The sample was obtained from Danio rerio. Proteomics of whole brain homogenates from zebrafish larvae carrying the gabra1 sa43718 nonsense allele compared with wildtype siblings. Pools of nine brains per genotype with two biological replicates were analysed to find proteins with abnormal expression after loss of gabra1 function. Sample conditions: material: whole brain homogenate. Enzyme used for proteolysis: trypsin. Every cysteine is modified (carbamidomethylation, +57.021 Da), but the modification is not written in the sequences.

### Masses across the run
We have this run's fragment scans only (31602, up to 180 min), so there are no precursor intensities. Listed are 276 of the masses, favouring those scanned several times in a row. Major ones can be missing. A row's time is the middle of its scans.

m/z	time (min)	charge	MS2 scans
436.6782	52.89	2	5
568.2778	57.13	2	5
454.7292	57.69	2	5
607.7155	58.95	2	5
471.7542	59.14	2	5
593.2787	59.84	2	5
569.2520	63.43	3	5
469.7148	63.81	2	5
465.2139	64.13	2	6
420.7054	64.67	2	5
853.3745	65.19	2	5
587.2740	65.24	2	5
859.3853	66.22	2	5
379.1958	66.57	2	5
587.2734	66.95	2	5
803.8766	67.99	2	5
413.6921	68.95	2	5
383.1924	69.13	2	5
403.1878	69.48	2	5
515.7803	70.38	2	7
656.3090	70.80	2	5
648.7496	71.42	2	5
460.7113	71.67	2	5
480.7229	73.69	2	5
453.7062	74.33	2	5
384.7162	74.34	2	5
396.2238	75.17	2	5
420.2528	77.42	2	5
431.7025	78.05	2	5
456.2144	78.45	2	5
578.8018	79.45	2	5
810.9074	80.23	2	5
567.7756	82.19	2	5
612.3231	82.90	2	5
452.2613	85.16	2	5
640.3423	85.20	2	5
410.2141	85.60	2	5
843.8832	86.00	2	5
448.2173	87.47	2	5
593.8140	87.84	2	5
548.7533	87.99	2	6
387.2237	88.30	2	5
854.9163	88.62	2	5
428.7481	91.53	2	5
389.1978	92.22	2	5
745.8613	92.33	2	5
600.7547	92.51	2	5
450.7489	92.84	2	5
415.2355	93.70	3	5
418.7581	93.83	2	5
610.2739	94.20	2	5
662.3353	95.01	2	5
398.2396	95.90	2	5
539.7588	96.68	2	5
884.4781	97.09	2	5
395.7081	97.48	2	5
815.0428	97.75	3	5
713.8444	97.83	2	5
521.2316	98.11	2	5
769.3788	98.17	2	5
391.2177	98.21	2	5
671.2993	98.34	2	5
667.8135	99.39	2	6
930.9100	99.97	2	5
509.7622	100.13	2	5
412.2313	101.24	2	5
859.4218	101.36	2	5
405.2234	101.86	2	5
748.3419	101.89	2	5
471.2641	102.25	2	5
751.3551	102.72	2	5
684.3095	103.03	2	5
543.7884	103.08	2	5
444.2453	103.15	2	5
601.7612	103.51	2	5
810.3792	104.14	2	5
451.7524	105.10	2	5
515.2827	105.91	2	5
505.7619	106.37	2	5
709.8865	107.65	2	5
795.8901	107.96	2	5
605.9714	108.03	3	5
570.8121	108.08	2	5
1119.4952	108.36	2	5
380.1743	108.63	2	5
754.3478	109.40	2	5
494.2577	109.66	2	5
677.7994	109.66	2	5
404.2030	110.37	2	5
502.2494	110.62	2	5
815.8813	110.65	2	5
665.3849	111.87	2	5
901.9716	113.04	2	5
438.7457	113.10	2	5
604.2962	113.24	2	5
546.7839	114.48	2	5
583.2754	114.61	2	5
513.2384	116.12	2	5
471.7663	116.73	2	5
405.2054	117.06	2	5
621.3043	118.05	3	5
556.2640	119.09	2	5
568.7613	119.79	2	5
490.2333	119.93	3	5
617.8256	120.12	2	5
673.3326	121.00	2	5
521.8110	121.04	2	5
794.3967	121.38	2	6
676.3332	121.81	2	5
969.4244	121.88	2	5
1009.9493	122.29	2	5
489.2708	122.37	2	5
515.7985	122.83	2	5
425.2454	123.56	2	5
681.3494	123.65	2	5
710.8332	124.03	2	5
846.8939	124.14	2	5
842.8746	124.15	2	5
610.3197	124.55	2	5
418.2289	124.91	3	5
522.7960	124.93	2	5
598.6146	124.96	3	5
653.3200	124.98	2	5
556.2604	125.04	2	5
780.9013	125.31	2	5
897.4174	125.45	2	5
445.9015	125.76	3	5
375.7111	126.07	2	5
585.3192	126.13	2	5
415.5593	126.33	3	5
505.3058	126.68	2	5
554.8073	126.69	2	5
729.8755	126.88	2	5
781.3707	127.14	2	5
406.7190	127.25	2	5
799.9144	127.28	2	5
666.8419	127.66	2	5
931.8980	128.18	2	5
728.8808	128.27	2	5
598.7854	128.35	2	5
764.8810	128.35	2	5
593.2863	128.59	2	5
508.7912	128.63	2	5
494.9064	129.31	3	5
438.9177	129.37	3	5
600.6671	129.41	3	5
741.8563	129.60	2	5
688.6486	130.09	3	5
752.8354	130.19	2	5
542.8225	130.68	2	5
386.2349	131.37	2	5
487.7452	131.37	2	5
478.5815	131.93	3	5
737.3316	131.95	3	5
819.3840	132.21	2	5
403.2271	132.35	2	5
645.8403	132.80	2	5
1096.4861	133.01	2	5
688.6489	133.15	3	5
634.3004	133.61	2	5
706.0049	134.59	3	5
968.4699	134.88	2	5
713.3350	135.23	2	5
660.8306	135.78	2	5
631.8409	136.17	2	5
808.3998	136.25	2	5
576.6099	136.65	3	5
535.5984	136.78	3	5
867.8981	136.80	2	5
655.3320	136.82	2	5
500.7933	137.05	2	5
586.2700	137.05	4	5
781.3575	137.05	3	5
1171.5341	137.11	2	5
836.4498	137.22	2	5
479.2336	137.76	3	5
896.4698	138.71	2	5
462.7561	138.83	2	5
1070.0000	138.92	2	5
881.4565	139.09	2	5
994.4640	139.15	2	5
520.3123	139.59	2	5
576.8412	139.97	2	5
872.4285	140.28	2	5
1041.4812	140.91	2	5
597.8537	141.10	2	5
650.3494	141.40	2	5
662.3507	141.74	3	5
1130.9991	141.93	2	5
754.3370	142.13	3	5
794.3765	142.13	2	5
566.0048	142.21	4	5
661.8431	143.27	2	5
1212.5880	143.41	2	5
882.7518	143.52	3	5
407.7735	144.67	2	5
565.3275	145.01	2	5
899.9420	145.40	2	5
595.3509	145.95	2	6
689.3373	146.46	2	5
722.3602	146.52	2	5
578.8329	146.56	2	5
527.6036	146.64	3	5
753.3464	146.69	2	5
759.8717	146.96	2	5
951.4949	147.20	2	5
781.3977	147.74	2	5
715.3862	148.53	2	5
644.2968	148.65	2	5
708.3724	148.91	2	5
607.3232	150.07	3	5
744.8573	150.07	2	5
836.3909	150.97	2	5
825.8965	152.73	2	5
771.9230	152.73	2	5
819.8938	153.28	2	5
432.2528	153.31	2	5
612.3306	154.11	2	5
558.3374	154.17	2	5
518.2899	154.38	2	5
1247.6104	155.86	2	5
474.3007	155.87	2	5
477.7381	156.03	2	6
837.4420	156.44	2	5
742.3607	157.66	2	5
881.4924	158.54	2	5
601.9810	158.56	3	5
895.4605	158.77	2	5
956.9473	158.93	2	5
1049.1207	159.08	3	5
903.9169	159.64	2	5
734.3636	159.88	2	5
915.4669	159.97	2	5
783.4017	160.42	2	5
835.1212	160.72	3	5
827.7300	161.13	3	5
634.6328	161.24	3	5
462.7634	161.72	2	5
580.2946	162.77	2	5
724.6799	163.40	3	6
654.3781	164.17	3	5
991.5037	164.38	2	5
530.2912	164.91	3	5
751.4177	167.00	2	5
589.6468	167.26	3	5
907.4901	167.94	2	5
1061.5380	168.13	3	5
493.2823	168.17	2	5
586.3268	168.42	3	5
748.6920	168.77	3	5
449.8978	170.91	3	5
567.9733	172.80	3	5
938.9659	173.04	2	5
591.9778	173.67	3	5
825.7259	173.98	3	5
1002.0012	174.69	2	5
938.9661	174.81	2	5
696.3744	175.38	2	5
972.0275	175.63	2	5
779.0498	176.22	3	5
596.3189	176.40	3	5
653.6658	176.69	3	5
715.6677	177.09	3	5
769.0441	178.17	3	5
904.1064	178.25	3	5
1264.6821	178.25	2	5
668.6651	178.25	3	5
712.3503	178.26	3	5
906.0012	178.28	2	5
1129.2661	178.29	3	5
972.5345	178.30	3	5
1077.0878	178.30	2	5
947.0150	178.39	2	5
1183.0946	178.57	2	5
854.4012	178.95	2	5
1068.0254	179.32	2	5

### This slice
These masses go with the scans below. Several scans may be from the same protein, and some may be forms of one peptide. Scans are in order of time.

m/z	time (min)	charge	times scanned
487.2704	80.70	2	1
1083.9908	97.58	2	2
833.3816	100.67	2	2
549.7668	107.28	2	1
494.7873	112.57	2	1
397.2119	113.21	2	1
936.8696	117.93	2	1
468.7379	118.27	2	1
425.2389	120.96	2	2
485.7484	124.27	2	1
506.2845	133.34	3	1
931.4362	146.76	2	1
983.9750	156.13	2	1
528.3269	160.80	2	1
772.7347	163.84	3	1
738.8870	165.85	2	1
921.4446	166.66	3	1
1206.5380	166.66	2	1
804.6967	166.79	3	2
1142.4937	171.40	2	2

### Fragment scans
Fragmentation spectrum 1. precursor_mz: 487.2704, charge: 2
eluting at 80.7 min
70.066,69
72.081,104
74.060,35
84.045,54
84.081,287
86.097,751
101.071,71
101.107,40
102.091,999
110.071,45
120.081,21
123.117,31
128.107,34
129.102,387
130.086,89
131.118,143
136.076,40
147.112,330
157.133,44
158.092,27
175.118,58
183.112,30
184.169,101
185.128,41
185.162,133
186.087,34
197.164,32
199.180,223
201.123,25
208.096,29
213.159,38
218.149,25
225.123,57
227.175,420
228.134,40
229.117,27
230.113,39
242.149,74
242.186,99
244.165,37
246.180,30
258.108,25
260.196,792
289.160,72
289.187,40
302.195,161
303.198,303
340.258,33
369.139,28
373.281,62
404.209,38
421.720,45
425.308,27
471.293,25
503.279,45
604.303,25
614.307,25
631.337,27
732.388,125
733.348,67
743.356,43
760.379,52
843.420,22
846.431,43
Candidate: LQTQVDAAK
Confidence in the match: almost certain, 99%
Source protein: Ribosome-binding protein 1b isoform X1 (rrbp1b, A0AC58IEV4)
Matched peaks: 86.097 imm L/I, 129.102 y1-H2O, 147.112 y1, 84.081 imm K-NH3, 732.388 y7, 72.081 imm V, 130.086 y1-NH3, 242.149 b2, 101.071 imm Q, 225.123 b2-NH3, 84.045 imm Q-NH3, 421.720 y8-H2O(2+), 503.279 y5, 289.187 y3, 101.107 imm K, 404.209 y4, 74.060 imm T, 631.337 y6, 614.307 y6-NH3, 258.108 internal-DAA, 201.123 y2-NH3, 218.149 y2, 843.420 y8-NH3

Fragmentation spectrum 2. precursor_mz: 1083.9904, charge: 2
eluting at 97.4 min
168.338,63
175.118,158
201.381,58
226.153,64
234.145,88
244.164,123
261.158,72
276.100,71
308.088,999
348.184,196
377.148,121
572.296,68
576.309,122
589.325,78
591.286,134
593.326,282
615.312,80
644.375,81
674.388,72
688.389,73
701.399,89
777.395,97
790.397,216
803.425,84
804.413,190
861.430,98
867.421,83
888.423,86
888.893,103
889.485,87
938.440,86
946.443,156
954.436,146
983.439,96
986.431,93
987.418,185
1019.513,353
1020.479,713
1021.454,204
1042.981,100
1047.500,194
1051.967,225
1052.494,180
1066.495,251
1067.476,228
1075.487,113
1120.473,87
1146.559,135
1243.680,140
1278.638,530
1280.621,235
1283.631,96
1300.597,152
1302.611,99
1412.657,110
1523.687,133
Candidate: M[Oxidation]QTSYQEHVNESQQLNSK
Confidence in the match: almost certain, 99%
Source protein: Ribosome-binding protein 1b isoform X1 (rrbp1b, A0AC58IEV4)
Matched peaks: 348.184 y3, 1047.500 y9, 804.413 y7, 946.443 y16(2+), 1146.559 y10, 1523.687 y13-NH3, 377.148 b3, 1075.487 parent-NH3(2+), 1412.657 y12, 1283.631 y11, 234.145 y2, 1120.473 b9, 589.325 y5, 276.100 b2, 572.296 y5-NH3

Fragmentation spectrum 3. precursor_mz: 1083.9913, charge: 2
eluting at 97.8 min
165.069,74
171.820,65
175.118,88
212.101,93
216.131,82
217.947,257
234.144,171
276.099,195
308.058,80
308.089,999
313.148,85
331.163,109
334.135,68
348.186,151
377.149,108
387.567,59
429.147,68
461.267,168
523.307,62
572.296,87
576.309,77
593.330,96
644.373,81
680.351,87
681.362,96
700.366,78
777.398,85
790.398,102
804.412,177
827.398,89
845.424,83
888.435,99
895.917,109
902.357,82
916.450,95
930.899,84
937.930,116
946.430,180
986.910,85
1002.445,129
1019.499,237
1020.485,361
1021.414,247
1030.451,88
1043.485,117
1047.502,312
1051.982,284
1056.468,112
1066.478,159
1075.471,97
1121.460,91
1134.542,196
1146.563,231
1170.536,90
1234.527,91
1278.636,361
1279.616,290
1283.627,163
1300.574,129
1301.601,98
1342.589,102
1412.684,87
Same precursor as scan 2 and at about the same time. The peaks in common include scan 2's y2, y3, y7, y9, y10, y11, y12 and y16(2+).
Candidate: M[Oxidation]QTSYQEHVNESQQLNSK
Confidence in the match: almost certain, 99%
Source protein: Ribosome-binding protein 1b isoform X1 (rrbp1b, A0AC58IEV4)
Matched peaks: 1047.502 y9, 1051.982 parent-CH4SO(2+), 1021.414 b8, 1146.563 y10, 276.099 b2, 946.430 y16(2+), 804.412 y7, 234.144 y2, 461.267 y4, 1283.627 y11, 348.186 y3, 937.930 y16-NH3(2+), 1056.468 b9-CH4SO, 331.163 y3-NH3, 895.917 y15(2+), 377.149 b3, 1075.471 parent-NH3(2+), 916.450 y8-NH3, 212.101 b2-CH4SO, 1234.527 b10, 572.296 y5-NH3, 1412.684 y12, 313.148 b3-CH4SO, 216.131 y2-H2O, 700.366 y6-NH3

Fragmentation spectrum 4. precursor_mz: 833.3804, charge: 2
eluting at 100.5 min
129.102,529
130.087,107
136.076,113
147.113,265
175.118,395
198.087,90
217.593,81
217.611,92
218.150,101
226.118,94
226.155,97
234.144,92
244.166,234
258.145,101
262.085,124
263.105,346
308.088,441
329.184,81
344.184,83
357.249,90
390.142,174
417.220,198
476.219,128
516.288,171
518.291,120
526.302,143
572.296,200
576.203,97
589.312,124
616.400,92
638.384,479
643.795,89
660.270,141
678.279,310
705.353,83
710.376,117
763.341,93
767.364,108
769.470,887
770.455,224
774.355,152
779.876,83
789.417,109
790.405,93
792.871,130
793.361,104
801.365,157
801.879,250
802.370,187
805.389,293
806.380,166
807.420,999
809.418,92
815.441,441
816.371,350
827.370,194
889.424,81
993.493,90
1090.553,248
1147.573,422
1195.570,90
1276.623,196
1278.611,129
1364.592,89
Candidate: M[Oxidation]NQEGPWPGHVNQR
Confidence in the match: almost certain, 99%
Source protein: AT-rich interactive domain-containing protein 1A (arid1ab, A0A8M9PSC1)
Matched peaks: 807.420 y7, 1147.573 y10, 175.118 y1, 1090.553 y9, 417.220 y3, 1276.623 y11, 390.142 b3, 516.288 y4, 262.085 b2, 576.203 b5, 198.087 b2-CH4SO, 993.493 y8

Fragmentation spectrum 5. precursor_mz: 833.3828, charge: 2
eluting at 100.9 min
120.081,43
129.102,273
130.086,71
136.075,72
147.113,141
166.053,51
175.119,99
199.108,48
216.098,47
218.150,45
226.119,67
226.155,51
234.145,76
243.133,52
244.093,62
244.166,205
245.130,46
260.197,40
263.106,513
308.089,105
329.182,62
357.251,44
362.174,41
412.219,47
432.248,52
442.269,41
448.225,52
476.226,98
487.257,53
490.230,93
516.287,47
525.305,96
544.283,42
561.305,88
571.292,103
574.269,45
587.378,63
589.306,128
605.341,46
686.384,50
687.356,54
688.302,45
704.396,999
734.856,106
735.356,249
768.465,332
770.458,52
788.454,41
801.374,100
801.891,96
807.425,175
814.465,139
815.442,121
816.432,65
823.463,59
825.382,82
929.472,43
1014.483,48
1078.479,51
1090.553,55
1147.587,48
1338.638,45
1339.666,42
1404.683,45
The same precursor as scan 4 and at about the same time. The peaks in common include scan 4's y1, y4, y7, y9 and y10.
Candidate: M[Oxidation]NQEGPWPGHVNQR
Confidence in the match: highly likely, 90%
Source protein: AT-rich interactive domain-containing protein 1A (arid1ab, A0A8M9PSC1)
Matched peaks: 807.425 y7, 175.119 y1, 1090.553 y9, 1147.587 y10, 516.287 y4, 1404.683 y12

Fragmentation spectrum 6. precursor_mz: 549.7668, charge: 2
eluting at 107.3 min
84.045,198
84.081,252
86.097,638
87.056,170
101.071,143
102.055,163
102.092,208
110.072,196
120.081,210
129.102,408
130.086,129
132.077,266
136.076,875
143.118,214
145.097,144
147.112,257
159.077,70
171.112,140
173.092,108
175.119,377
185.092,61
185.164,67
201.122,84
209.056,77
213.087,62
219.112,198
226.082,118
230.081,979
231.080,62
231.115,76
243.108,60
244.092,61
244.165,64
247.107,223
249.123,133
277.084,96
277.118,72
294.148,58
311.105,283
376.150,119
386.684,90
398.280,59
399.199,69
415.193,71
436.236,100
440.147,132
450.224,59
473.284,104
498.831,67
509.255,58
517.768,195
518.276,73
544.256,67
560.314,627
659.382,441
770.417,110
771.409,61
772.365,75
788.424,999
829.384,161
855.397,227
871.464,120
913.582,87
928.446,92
Candidate: YM[Oxidation]EVSANLR
Confidence in the match: almost certain, 99%
Source protein: Splicesome-associated factor 61 (sf3a3, Q6DRK2)
Matched peaks: 788.424 y7, 136.076 imm Y, 86.097 imm L/I, 560.314 y5, 659.382 y6, 175.119 y1, 311.105 b2, 247.107 b2-CH4SO, 84.045 imm E-H2O, 517.768 parent-CH4SO(2+), 87.056 imm N, 102.055 imm E, 440.147 b3, 871.464 y8-CH4SO, 376.150 b3-CH4SO, 770.417 y7-H2O, 473.284 y4

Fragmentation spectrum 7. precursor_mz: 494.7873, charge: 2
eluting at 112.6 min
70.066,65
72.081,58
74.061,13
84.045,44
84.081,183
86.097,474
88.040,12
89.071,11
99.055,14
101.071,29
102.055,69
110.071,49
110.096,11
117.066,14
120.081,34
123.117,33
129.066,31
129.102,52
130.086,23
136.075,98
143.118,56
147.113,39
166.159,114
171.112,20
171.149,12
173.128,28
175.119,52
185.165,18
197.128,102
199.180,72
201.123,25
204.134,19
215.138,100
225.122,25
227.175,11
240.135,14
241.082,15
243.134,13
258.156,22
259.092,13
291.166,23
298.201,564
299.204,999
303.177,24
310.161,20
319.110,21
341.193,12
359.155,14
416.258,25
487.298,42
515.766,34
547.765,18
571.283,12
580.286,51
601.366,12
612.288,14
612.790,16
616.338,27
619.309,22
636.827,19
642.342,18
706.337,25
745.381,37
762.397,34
Candidate: IITDAAISGK
Confidence in the match: highly likely, 90%
Source protein: Long-chain-fatty-acid--CoA ligase 3b isoform X1 (acsl3b, A0AC58GXG5)
Matched peaks: 86.097 imm L/I, 84.081 imm K-NH3, 199.180 a2, 129.102 y1-H2O, 147.113 y1, 762.397 y8, 291.166 y3, 130.086 y1-NH3, 204.134 y2, 74.061 imm T, 88.040 imm D, 227.175 b2

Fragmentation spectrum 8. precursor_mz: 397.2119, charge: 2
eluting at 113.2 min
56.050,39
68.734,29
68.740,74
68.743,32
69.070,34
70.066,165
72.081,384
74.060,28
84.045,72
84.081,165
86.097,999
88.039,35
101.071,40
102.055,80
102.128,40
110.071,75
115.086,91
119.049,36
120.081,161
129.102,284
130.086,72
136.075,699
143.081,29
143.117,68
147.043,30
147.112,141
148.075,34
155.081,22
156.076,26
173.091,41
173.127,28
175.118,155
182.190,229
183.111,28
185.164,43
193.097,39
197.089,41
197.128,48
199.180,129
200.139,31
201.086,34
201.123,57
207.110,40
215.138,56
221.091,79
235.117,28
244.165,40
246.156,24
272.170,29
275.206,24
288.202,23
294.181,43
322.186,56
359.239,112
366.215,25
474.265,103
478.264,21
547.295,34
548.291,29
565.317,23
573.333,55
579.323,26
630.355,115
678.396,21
Candidate: YGVDLAR
Confidence in the match: highly likely, 90%
Source protein: Sodium/potassium-transporting ATPase subunit alpha (atp1a2a, Q9DGL5)
Matched peaks: 86.097 imm L/I, 136.075 imm Y, 72.081 imm V, 175.118 y1, 630.355 y6, 359.239 y3, 474.265 y4, 221.091 b2, 573.333 y5, 193.097 a2, 88.039 imm D, 246.156 y2

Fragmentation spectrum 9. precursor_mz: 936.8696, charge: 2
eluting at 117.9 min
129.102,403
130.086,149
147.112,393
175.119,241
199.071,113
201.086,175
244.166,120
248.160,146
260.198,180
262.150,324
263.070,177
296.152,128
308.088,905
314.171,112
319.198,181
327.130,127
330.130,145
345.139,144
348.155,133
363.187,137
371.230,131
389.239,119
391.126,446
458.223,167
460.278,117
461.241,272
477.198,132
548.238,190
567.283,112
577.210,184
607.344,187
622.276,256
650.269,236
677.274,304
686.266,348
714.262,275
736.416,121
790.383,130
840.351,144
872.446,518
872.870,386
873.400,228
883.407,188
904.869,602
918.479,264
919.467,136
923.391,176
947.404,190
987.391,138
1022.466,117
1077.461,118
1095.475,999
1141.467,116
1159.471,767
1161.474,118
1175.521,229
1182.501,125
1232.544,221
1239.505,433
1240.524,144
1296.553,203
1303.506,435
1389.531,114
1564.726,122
Candidate: DM[Oxidation]QWHPDGCYTM[Oxidation]ATK
Confidence in the match: almost certain, 99%
Source protein: Crystallin, beta B1,-like 2 (crybb1l2, A7E2K5)
Matched peaks: 1095.475 y10-CH4SO, 1159.471 y10, 904.869 parent-CH4SO(2+), 391.126 b3, 129.102 y1-H2O, 147.112 y1, 714.262 b5, 650.269 b5-CH4SO, 1232.544 y11-CH4SO, 1296.553 y11, 947.404 y8, 577.210 b4, 319.198 y3, 263.070 b2, 130.086 y1-NH3, 248.160 y2, 327.130 b3-CH4SO, 1141.467 y10-H2O, 199.071 b2-CH4SO, 567.283 y5

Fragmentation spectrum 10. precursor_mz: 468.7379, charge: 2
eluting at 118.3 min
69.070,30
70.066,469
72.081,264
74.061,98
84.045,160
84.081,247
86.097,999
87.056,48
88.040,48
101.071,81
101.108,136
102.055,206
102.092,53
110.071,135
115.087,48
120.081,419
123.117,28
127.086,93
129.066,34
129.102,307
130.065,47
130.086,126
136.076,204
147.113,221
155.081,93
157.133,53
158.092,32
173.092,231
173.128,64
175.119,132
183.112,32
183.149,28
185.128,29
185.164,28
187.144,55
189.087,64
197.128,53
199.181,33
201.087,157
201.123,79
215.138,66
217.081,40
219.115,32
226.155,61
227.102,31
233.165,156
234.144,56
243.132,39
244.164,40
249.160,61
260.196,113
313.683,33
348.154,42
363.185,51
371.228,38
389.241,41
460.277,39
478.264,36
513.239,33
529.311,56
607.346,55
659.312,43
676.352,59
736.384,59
Candidate: AEEFAELK
Confidence in the match: almost certain, 99%
Source protein: Pre-rRNA 2'-O-ribose RNA methyltransferase FTSJ3 isoform X1 (ftsj3, A0AC58IDS8)
Matched peaks: 86.097 imm L/I, 120.081 imm F, 129.102 y1-H2O, 84.081 imm K-NH3, 173.092 a2, 147.113 y1, 102.055 imm E, 84.045 imm E-H2O, 201.087 b2, 101.108 imm K, 130.086 y1-NH3, 260.196 y2, 736.384 y6, 607.346 y5, 348.154 internal-EFA, 389.241 y3, 460.277 y4, 371.228 y3-H2O

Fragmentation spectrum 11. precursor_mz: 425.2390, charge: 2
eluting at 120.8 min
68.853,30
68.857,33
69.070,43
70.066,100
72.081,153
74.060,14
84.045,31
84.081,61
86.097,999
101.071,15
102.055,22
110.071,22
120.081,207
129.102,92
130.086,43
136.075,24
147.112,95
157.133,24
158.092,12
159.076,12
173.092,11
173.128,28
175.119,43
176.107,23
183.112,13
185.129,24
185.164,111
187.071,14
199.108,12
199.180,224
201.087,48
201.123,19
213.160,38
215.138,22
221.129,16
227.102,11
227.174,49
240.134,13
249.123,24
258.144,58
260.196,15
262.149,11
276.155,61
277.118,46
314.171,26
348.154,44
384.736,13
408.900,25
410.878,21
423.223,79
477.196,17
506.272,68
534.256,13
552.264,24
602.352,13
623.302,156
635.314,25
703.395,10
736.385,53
Candidate: ILAEFEK
Confidence in the match: almost certain, 99%
Source protein: Splicesome-associated factor 61 (sf3a3, Q6DRK2)
Matched peaks: 86.097 imm L/I, 199.180 a2, 120.081 imm F, 623.302 y5, 147.112 y1, 129.102 y1-H2O, 423.223 y3, 84.081 imm K-NH3, 276.155 y2, 258.144 y2-H2O, 736.385 y6, 227.174 b2, 201.087 internal-AE, 277.118 internal-EF, 348.154 internal-AEF, 130.086 y1-NH3, 84.045 imm E-H2O, 314.171 internal-LAE, 249.123 internal-EF-CO, 157.133 internal-LA-CO, 185.129 internal-LA, 552.264 y4, 102.055 imm E, 477.196 internal-AEFE, 534.256 y4-H2O, 173.092 internal-AE-CO

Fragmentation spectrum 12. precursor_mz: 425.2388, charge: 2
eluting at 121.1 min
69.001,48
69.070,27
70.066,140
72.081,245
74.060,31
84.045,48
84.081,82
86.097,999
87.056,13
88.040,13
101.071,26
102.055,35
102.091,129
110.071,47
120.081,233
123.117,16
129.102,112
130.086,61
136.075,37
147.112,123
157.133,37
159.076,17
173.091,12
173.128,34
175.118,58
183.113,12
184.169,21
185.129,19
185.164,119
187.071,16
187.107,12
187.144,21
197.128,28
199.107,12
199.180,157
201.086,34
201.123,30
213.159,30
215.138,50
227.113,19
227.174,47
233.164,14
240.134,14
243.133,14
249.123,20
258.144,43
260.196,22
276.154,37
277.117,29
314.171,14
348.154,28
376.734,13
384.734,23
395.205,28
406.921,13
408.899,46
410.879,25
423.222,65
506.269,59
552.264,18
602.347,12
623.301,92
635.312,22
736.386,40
The same precursor as scan 11 and at about the same time. Recurring here: scan 11's b2, y1, y2, y3, y4, y5 and y6.
Candidate: ILAEFEK
Confidence in the match: almost certain, 99%
Source protein: Splicesome-associated factor 61 (sf3a3, Q6DRK2)
Matched peaks: 86.097 imm L/I, 120.081 imm F, 199.180 a2, 147.112 y1, 129.102 y1-H2O, 623.301 y5, 84.081 imm K-NH3, 423.222 y3, 130.086 y1-NH3, 84.045 imm E-H2O, 227.174 b2, 258.144 y2-H2O, 736.386 y6, 157.133 internal-LA-CO, 276.154 y2, 102.055 imm E, 201.086 internal-AE, 277.117 internal-EF, 348.154 internal-AEF, 249.123 internal-EF-CO, 185.129 internal-LA, 552.264 y4, 314.171 internal-LAE, 173.091 internal-AE-CO

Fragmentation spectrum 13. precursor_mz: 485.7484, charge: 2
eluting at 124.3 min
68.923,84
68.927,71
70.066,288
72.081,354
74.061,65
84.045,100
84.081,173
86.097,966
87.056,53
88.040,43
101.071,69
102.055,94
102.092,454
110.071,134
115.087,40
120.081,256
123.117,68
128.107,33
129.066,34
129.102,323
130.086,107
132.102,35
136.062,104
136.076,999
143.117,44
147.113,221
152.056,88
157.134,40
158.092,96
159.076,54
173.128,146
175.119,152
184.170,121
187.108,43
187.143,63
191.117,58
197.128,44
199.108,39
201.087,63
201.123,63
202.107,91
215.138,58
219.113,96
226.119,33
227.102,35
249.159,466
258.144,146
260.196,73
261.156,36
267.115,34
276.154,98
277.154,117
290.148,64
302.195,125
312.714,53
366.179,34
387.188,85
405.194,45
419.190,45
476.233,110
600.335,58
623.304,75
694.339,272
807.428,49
Candidate: YLAFAEEK
Confidence in the match: almost certain, 99%
Source protein: AT-rich interactive domain-containing protein 1A (arid1ab, A0A8M9PSC1)
Matched peaks: 136.076 imm Y, 86.097 imm L/I, 249.159 a2, 129.102 y1-H2O, 694.339 y6, 120.081 imm F, 147.113 y1, 84.081 imm K-NH3, 258.144 y2-H2O, 277.154 b2, 476.233 y4, 130.086 y1-NH3, 84.045 imm E-H2O, 276.154 y2, 219.113 internal-AF, 102.055 imm E, 387.188 y3-H2O, 623.304 y5, 290.148 internal-AFA, 201.087 internal-AE, 191.117 internal-AF-CO, 807.428 y7, 419.190 internal-AFAE, 405.194 y3

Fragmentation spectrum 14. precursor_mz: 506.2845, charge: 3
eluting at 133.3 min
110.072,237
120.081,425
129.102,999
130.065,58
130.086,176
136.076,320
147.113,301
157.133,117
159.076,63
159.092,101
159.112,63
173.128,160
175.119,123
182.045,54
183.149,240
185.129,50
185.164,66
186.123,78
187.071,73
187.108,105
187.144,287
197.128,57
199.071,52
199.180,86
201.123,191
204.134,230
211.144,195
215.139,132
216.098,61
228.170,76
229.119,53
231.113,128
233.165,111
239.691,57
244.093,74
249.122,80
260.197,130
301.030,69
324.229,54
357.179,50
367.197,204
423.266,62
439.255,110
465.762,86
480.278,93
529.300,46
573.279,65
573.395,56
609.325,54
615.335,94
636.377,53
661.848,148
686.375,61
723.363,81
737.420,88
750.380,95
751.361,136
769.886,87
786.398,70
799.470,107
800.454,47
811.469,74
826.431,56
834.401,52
Candidate: VKPLLDQNELYGK
Confidence in the match: almost certain, 99%
Source protein: Splicesome-associated factor 61 (sf3a3, Q6DRK2)
Matched peaks: 129.102 y1-H2O, 136.076 imm Y, 147.113 y1, 204.134 y2, 367.197 y3, 211.144 b2-NH3, 130.086 y1-NH3, 439.255 internal-PLLD, 187.108 y2-NH3, 480.278 y4, 723.363 y6, 186.123 y2-H2O, 228.170 b2, 609.325 y5, 324.229 internal-PLL, 834.401 y7-NH3, 357.179 internal-LDQ

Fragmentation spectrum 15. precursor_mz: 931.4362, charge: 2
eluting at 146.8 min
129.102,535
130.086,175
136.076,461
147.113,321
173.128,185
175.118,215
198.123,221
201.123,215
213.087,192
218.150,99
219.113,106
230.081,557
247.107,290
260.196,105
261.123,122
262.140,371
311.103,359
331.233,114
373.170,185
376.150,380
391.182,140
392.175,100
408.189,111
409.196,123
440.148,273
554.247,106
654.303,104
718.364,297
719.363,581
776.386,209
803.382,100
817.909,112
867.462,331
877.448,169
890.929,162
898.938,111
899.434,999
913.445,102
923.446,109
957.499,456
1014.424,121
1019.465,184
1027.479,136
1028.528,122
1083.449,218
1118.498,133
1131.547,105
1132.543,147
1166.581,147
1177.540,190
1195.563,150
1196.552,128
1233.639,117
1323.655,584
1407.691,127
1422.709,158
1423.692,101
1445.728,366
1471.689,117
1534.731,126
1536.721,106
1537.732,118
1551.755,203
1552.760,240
Compared with scan 6, this peptide measures about 763.34 Da heavier. The peaks in common include that scan's b2 and b3. Shifted by that mass: that scan's y5 to 1323.655 (y11 here), y6 to 1422.709 (y12 here), y7 to 1551.755 (y13 here).
Candidate: YM[Oxidation]EVSANLRDLYEDK
Confidence in the match: almost certain, 99%
Source protein: Splicesome-associated factor 61 (sf3a3, Q6DRK2)
Matched peaks: 899.434 parent-CH4SO(2+), 1323.655 y11, 129.102 y1-H2O, 136.076 imm Y, 376.150 b3-CH4SO, 262.140 y2, 311.103 b2, 147.113 y1, 247.107 b2-CH4SO, 440.148 b3, 1552.760 y13+i, 776.386 y13(2+), 1551.755 y13, 1177.540 b10-H2O, 373.170 y3-H2O, 130.086 y1-NH3, 1422.709 y12, 1132.543 b10-CH4SO+i, 391.182 y3, 1407.691 b12-CH4SO, 1534.731 y13-NH3, 1471.689 b12, 554.247 y4, 1131.547 b10-CH4SO

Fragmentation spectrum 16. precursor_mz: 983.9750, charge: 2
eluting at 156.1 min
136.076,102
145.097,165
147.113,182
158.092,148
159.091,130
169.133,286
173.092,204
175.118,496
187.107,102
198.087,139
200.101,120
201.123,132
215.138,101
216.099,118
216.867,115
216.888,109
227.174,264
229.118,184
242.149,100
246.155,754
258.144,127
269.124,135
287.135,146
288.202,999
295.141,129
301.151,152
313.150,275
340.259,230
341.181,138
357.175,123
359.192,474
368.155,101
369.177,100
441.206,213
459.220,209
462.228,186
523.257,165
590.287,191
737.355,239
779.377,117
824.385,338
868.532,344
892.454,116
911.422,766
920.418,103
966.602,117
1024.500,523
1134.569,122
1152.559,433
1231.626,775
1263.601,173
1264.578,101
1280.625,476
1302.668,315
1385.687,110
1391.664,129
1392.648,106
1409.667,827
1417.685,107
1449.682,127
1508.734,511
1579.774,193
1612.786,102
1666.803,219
Candidate: TAQSAVEQQLSSFQTDAR
Confidence in the match: almost certain, 99%
Source protein: Ribosome-binding protein 1b isoform X1 (rrbp1b, A0AC58IEV4)
Matched peaks: 1409.667 y12, 911.422 y8, 246.155 y2, 1024.500 y9, 1508.734 y13, 175.118 y1, 1280.625 y11, 1152.559 y10, 824.385 y7, 737.355 y6, 1666.803 y15, 441.206 b5-H2O, 459.220 b5, 173.092 b2, 1579.774 y14, 590.287 y5, 462.228 y4, 229.118 internal-VE, 1263.601 y11-NH3, 145.097 a2, 301.151 b3, 158.092 y1-NH3, 287.135 internal-AQS, 198.087 internal-QS-H2O, 269.124 internal-AQS-H2O, 201.123 internal-LS, 1391.664 y12-H2O, 258.144 internal-SAV, 357.175 internal-VEQ, 1134.569 y10-H2O, 200.101 internal-AQ, 216.099 internal-QS, 1392.648 y12-NH3, 242.149 internal-QL

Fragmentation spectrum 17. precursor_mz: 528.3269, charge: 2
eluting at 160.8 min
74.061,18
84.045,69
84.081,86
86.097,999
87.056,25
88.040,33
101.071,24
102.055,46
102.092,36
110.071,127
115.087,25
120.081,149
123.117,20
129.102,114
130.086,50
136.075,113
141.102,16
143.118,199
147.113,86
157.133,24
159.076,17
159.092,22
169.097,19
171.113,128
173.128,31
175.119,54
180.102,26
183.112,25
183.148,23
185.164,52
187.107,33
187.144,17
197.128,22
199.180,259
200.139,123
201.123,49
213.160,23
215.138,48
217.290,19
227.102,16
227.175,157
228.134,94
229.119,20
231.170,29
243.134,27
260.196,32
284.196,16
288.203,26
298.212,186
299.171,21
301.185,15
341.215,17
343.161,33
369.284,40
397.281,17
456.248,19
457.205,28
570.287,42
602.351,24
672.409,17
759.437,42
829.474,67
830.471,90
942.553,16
Candidate: IINIDNIIK
Confidence in the match: more likely than not, 75%
Not ruled out: something unlisted (less likely, 25%)
Source protein: ATP-binding cassette sub-family D member 3 (abcd3a, A0A8M9PXC6), if the peptide is right
Matched peaks: 86.097 imm L/I, 199.180 a2, 227.175 b2, 129.102 y1-H2O, 84.081 imm K-NH3, 147.113 y1, 829.474 y7, 130.086 y1-NH3, 88.040 imm D, 343.161 internal-NID, 260.196 y2, 457.205 internal-NIDN, 87.056 imm N, 602.351 y5, 341.215 b3, 942.553 y8

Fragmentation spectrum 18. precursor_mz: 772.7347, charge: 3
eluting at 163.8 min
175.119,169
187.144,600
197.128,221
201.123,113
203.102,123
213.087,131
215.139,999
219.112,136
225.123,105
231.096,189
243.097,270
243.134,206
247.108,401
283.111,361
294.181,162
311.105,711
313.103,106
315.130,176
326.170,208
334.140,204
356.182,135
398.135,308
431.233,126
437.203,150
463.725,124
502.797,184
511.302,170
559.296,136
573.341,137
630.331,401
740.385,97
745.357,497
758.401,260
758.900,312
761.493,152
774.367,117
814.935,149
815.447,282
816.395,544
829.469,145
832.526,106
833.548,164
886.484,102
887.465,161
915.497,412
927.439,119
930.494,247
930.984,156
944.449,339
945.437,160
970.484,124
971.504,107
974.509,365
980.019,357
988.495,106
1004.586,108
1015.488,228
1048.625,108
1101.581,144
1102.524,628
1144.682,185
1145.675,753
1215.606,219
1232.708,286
Candidate: TLLSDTQTQLLSAQADAQQQR
Confidence in the match: almost certain, 99%
Source protein: Ribosome-binding protein 1b isoform X1 (rrbp1b, A0AC58IEV4)
Matched peaks: 215.139 b2, 1102.524 y10, 187.144 a2, 816.395 y7, 745.357 y6, 630.331 y5, 944.449 y8, 1015.488 y9, 197.128 b2-H2O, 1215.606 y11, 315.130 internal-QAD, 175.119 y1, 1101.581 b10, 559.296 y4, 431.233 y3, 463.725 y8-H2O(2+), 970.484 b9-H2O, 988.495 b9

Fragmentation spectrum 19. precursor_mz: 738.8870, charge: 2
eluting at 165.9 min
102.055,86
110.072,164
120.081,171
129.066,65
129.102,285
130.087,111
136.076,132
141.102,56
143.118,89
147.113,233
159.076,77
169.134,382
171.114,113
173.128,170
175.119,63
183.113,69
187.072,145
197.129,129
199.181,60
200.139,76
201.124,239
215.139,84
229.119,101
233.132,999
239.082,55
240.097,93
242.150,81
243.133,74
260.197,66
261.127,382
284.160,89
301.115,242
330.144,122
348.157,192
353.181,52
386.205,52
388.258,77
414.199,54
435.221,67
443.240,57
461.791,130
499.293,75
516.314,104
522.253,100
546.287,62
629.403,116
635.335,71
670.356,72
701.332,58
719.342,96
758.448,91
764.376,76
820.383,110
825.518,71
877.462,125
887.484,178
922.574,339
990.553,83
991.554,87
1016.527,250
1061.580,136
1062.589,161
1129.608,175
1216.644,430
Candidate: M[Oxidation]ISLEEELQQIK
Confidence in the match: almost certain, 99%
Source protein: Ribosome-binding protein 1b isoform X1 (rrbp1b, A0AC58IEV4)
Matched peaks: 233.132 a2, 1216.644 y10, 261.127 b2, 129.102 y1-H2O, 1016.527 y8, 201.124 internal-IS, 147.113 y1, 348.157 b3, 887.484 y7, 1129.608 y9, 173.128 internal-IS-CO, 197.129 b2-CH4SO, 330.144 b3-H2O, 629.403 y5, 130.087 y1-NH3, 516.314 y4, 758.448 y6, 284.160 b3-CH4SO, 102.055 imm E, 215.139 internal-LE-CO, 242.150 internal-LQ, 388.258 y3, 499.293 y4-NH3, 243.133 internal-LE, 183.113 internal-IS-H2O, 260.197 y2

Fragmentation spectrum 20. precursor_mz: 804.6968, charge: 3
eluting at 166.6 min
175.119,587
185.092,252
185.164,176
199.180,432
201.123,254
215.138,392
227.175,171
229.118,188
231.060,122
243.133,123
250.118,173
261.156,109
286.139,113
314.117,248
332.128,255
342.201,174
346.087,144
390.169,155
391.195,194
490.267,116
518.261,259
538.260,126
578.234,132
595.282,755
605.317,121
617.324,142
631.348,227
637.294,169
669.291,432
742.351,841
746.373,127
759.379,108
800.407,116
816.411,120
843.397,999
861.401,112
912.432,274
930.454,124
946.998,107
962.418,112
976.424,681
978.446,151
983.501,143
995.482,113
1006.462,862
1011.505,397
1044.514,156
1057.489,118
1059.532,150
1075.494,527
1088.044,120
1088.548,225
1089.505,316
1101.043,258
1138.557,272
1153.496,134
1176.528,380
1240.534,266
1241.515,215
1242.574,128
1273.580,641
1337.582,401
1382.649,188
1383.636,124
Candidate: KM[Oxidation]EIIDDDVPSM[Oxidation]YTFGFTDR
Confidence in the match: almost certain, 99%
Source protein: Crystallin, beta B1,-like 2 (crybb1l2, A7E2K5)
Matched peaks: 843.397 y7, 1006.462 y8, 742.351 y6, 595.282 y5, 976.424 b8, 1273.580 y11-CH4SO, 175.119 y1, 1075.494 b9, 669.291 y11(2+), 199.180 internal-II-CO, 1337.582 y11, 215.138 internal-EI-CO, 1176.528 y10-CH4SO, 1089.505 y9-CH4SO, 912.432 b8-CH4SO, 1240.534 y10, 518.261 b4, 332.128 internal-PSM[Oxidation], 201.123 internal-ID-CO, 185.092 internal-PS, 314.117 internal-PSM[Oxidation]-H2O, 631.348 b5, 391.195 y3, 229.118 internal-ID, 342.201 internal-IID, 227.175 internal-II, 637.294 y11-CH4SO(2+), 390.169 internal-M[Oxidation]EI, 346.087 internal-DDD, 1153.496 y9, 746.373 b6, 538.260 y4, 243.133 internal-EI, 231.060 internal-DD, 1057.489 b9-H2O, 490.267 a4, 861.401 b7

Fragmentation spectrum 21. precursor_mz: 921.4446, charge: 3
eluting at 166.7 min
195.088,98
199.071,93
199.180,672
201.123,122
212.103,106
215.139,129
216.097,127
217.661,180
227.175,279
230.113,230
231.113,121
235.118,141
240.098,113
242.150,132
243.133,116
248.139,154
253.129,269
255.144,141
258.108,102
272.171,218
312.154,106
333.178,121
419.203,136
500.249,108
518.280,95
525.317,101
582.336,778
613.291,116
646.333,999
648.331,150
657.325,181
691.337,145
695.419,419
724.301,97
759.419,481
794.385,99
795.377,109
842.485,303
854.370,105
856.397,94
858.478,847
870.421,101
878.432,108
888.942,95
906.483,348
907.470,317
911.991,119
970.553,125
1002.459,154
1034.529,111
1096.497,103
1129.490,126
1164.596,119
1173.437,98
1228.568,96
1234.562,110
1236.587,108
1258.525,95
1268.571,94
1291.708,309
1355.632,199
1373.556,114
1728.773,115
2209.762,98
Candidate: LLESLQENHYQEDEQFLGAVM[Oxidation]PR
Confidence in the match: highly likely, 90%
Source protein: Selenide, water dikinase 1 (sephs1, Q7ZW38)
Matched peaks: 646.333 y6, 582.336 y6-CH4SO, 199.180 a2, 759.419 y7, 695.419 y7-CH4SO, 906.483 y8, 842.485 y8-CH4SO, 227.175 b2, 272.171 y2, 1002.459 b16(2+), 255.144 y2-NH3, 419.203 y3, 242.150 internal-LGA, 1728.773 b14, 1034.529 y9, 525.317 y5-CH4SO, 518.280 y4, 1268.571 y21(2+)

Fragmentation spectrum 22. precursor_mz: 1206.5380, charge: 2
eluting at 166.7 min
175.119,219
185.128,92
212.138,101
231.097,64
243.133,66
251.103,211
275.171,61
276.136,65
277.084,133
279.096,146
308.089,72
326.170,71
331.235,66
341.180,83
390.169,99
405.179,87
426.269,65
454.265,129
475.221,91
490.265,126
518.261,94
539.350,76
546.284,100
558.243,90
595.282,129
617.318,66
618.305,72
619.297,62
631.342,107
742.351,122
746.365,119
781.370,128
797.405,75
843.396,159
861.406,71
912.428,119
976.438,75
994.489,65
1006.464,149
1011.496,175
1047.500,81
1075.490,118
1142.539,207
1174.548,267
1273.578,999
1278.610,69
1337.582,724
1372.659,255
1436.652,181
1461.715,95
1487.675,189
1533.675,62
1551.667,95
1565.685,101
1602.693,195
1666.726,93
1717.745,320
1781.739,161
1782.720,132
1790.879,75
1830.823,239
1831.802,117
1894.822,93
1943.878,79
Same neutral mass as scan 20, at another charge and at about the same time. Shared peaks include that scan's b8, b9, y1, y5, y6, y7, y8 and y11.
Candidate: KM[Oxidation]EIIDDDVPSM[Oxidation]YTFGFTDR
Confidence in the match: almost certain, 99%
Source protein: Crystallin, beta B1,-like 2 (crybb1l2, A7E2K5)
Matched peaks: 1273.578 y11-CH4SO, 1337.582 y11, 1372.659 y12-CH4SO, 1830.823 y16-CH4SO, 175.119 y1, 1487.675 y13-CH4SO, 1436.652 y12, 1011.496 b9-CH4SO, 1781.739 y15, 843.396 y7, 1006.464 y8, 454.265 b4-CH4SO, 595.282 y5, 490.265 a4, 742.351 y6, 746.365 b6, 912.428 b8-CH4SO, 1075.490 b9, 631.342 b5, 212.138 b2-CH4SO, 390.169 internal-M[Oxidation]EI, 1551.667 y13, 518.261 b4, 1894.822 y16, 1666.726 y14, 405.179 b3, 341.180 b3-CH4SO, 1047.500 a9, 797.405 b7-CH4SO, 976.438 b8, 861.406 b7, 276.136 b2, 1533.675 y13-H2O

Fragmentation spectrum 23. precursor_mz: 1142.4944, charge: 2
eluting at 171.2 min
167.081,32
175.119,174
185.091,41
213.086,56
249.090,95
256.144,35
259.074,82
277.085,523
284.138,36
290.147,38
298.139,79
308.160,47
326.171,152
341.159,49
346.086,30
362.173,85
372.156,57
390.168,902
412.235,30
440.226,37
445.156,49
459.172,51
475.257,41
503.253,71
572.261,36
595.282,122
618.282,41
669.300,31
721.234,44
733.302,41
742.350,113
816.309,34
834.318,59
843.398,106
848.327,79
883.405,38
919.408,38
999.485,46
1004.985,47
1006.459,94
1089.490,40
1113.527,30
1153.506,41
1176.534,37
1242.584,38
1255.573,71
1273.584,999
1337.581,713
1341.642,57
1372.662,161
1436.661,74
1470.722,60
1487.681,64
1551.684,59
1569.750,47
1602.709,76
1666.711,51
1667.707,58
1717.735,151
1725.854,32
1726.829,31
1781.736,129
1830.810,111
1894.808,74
Against scan 22, the neutral mass is about 128.09 Da lighter. Shared peaks include scan 22's y7, y8, y11, y12, y13, y14, y15 and y16. Moved by the same mass: that scan's b3 to 277.085 (b2 here), b4 to 390.168 (b3 here), b5 to 503.253 (b4 here), b6 to 618.282 (b5 here), b7 to 733.302 (b6 here).
Candidate: M[Oxidation]EIIDDDVPSM[Oxidation]YTFGFTDR
Confidence in the match: almost certain, 99%
Source protein: Crystallin, beta B1,-like 2 (crybb1l2, A7E2K5)
Matched peaks: 1273.584 y11-CH4SO, 390.168 b3, 1337.581 y11, 277.085 b2, 175.119 y1, 326.171 b3-CH4SO, 1717.735 y15-CH4SO, 1781.736 y15, 595.282 y5, 742.350 y6, 1830.810 y16-CH4SO, 843.398 y7, 249.090 a2, 1006.459 y8, 362.173 a3, 259.074 b2-H2O, 848.327 b7, 1602.709 y14-CH4SO, 1894.808 y16, 1436.661 y12, 503.253 b4, 1487.681 y13-CH4SO, 1551.684 y13, 1667.707 y14+i, 372.156 b3-H2O, 213.086 b2-CH4SO, 1666.711 y14, 459.172 internal-IDDD, 445.156 internal-DDDV, 618.282 b5, 475.257 a4, 1153.506 y9, 185.091 internal-PS, 733.302 b6, 883.405 b8-CH4SO, 290.147 y2, 1176.534 y10-CH4SO, 167.081 internal-PS-H2O, 669.300 y11(2+), 346.086 internal-DDD
Apparently also in the isolation window: LYPWGVVEVENPEHNDFLK (2+, m/z 1143.07): 999.485 y8, 1113.527 y9, 1341.642 y11, 1569.750 y13, 1725.854 y15

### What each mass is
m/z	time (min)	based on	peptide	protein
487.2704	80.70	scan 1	LQTQVDAAK	rrbp1b
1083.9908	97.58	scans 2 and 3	M[Oxidation]QTSYQEHVNESQQLNSK	rrbp1b
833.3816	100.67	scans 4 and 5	M[Oxidation]NQEGPWPGHVNQR	arid1ab
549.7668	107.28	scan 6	YM[Oxidation]EVSANLR	sf3a3
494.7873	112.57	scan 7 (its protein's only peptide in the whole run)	IITDAAISGK	acsl3b (rests on one peptide)
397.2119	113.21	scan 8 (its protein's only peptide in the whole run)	YGVDLAR	atp1a2a (rests on one peptide)
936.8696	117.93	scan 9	DM[Oxidation]QWHPDGCYTM[Oxidation]ATK	crybb1l2
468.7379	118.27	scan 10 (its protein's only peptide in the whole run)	AEEFAELK	ftsj3 (rests on one peptide)
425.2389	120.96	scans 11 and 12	ILAEFEK	sf3a3
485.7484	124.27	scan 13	YLAFAEEK	arid1ab
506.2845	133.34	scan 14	VKPLLDQNELYGK	sf3a3
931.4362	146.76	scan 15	YM[Oxidation]EVSANLRDLYEDK	sf3a3
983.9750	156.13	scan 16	TAQSAVEQQLSSFQTDAR	rrbp1b
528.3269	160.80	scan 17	IINIDNIIK (uncertain)	abcd3a, if the peptide is right
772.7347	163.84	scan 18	TLLSDTQTQLLSAQADAQQQR	rrbp1b
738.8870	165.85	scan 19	M[Oxidation]ISLEEELQQIK	rrbp1b
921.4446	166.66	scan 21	LLESLQENHYQEDEQFLGAVM[Oxidation]PR	sephs1
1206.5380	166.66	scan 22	KM[Oxidation]EIIDDDVPSM[Oxidation]YTFGFTDR	crybb1l2
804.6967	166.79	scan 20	KM[Oxidation]EIIDDDVPSM[Oxidation]YTFGFTDR	crybb1l2
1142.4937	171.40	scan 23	M[Oxidation]EIIDDDVPSM[Oxidation]YTFGFTDR	crybb1l2

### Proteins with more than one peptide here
- Scans 1, 2, 3, 16, 18 and 19: 5 peptides of Ribosome-binding protein 1b isoform X1 (rrbp1b, A0AC58IEV4). These scans cover residues 349-366, 488-496, 650-661, 701-718 and 885-905 of its 978 residues.
- Scans 4, 5 and 13: 2 peptides of AT-rich interactive domain-containing protein 1A (arid1ab, A0A8M9PSC1). These scans cover residues 978-985 and 1459-1472 of its 2261 residues.
- Scans 6, 11, 12, 14 and 15: 4 peptides of Splicesome-associated factor 61 (sf3a3, Q6DRK2). These scans cover residues 50-64 and 200-219 of its 501 residues.
- Scans 9, 20, 22 and 23: 3 peptides of Crystallin, beta B1,-like 2 (crybb1l2, A7E2K5). These scans cover residues 136-155 and 207-221 of its 221 residues.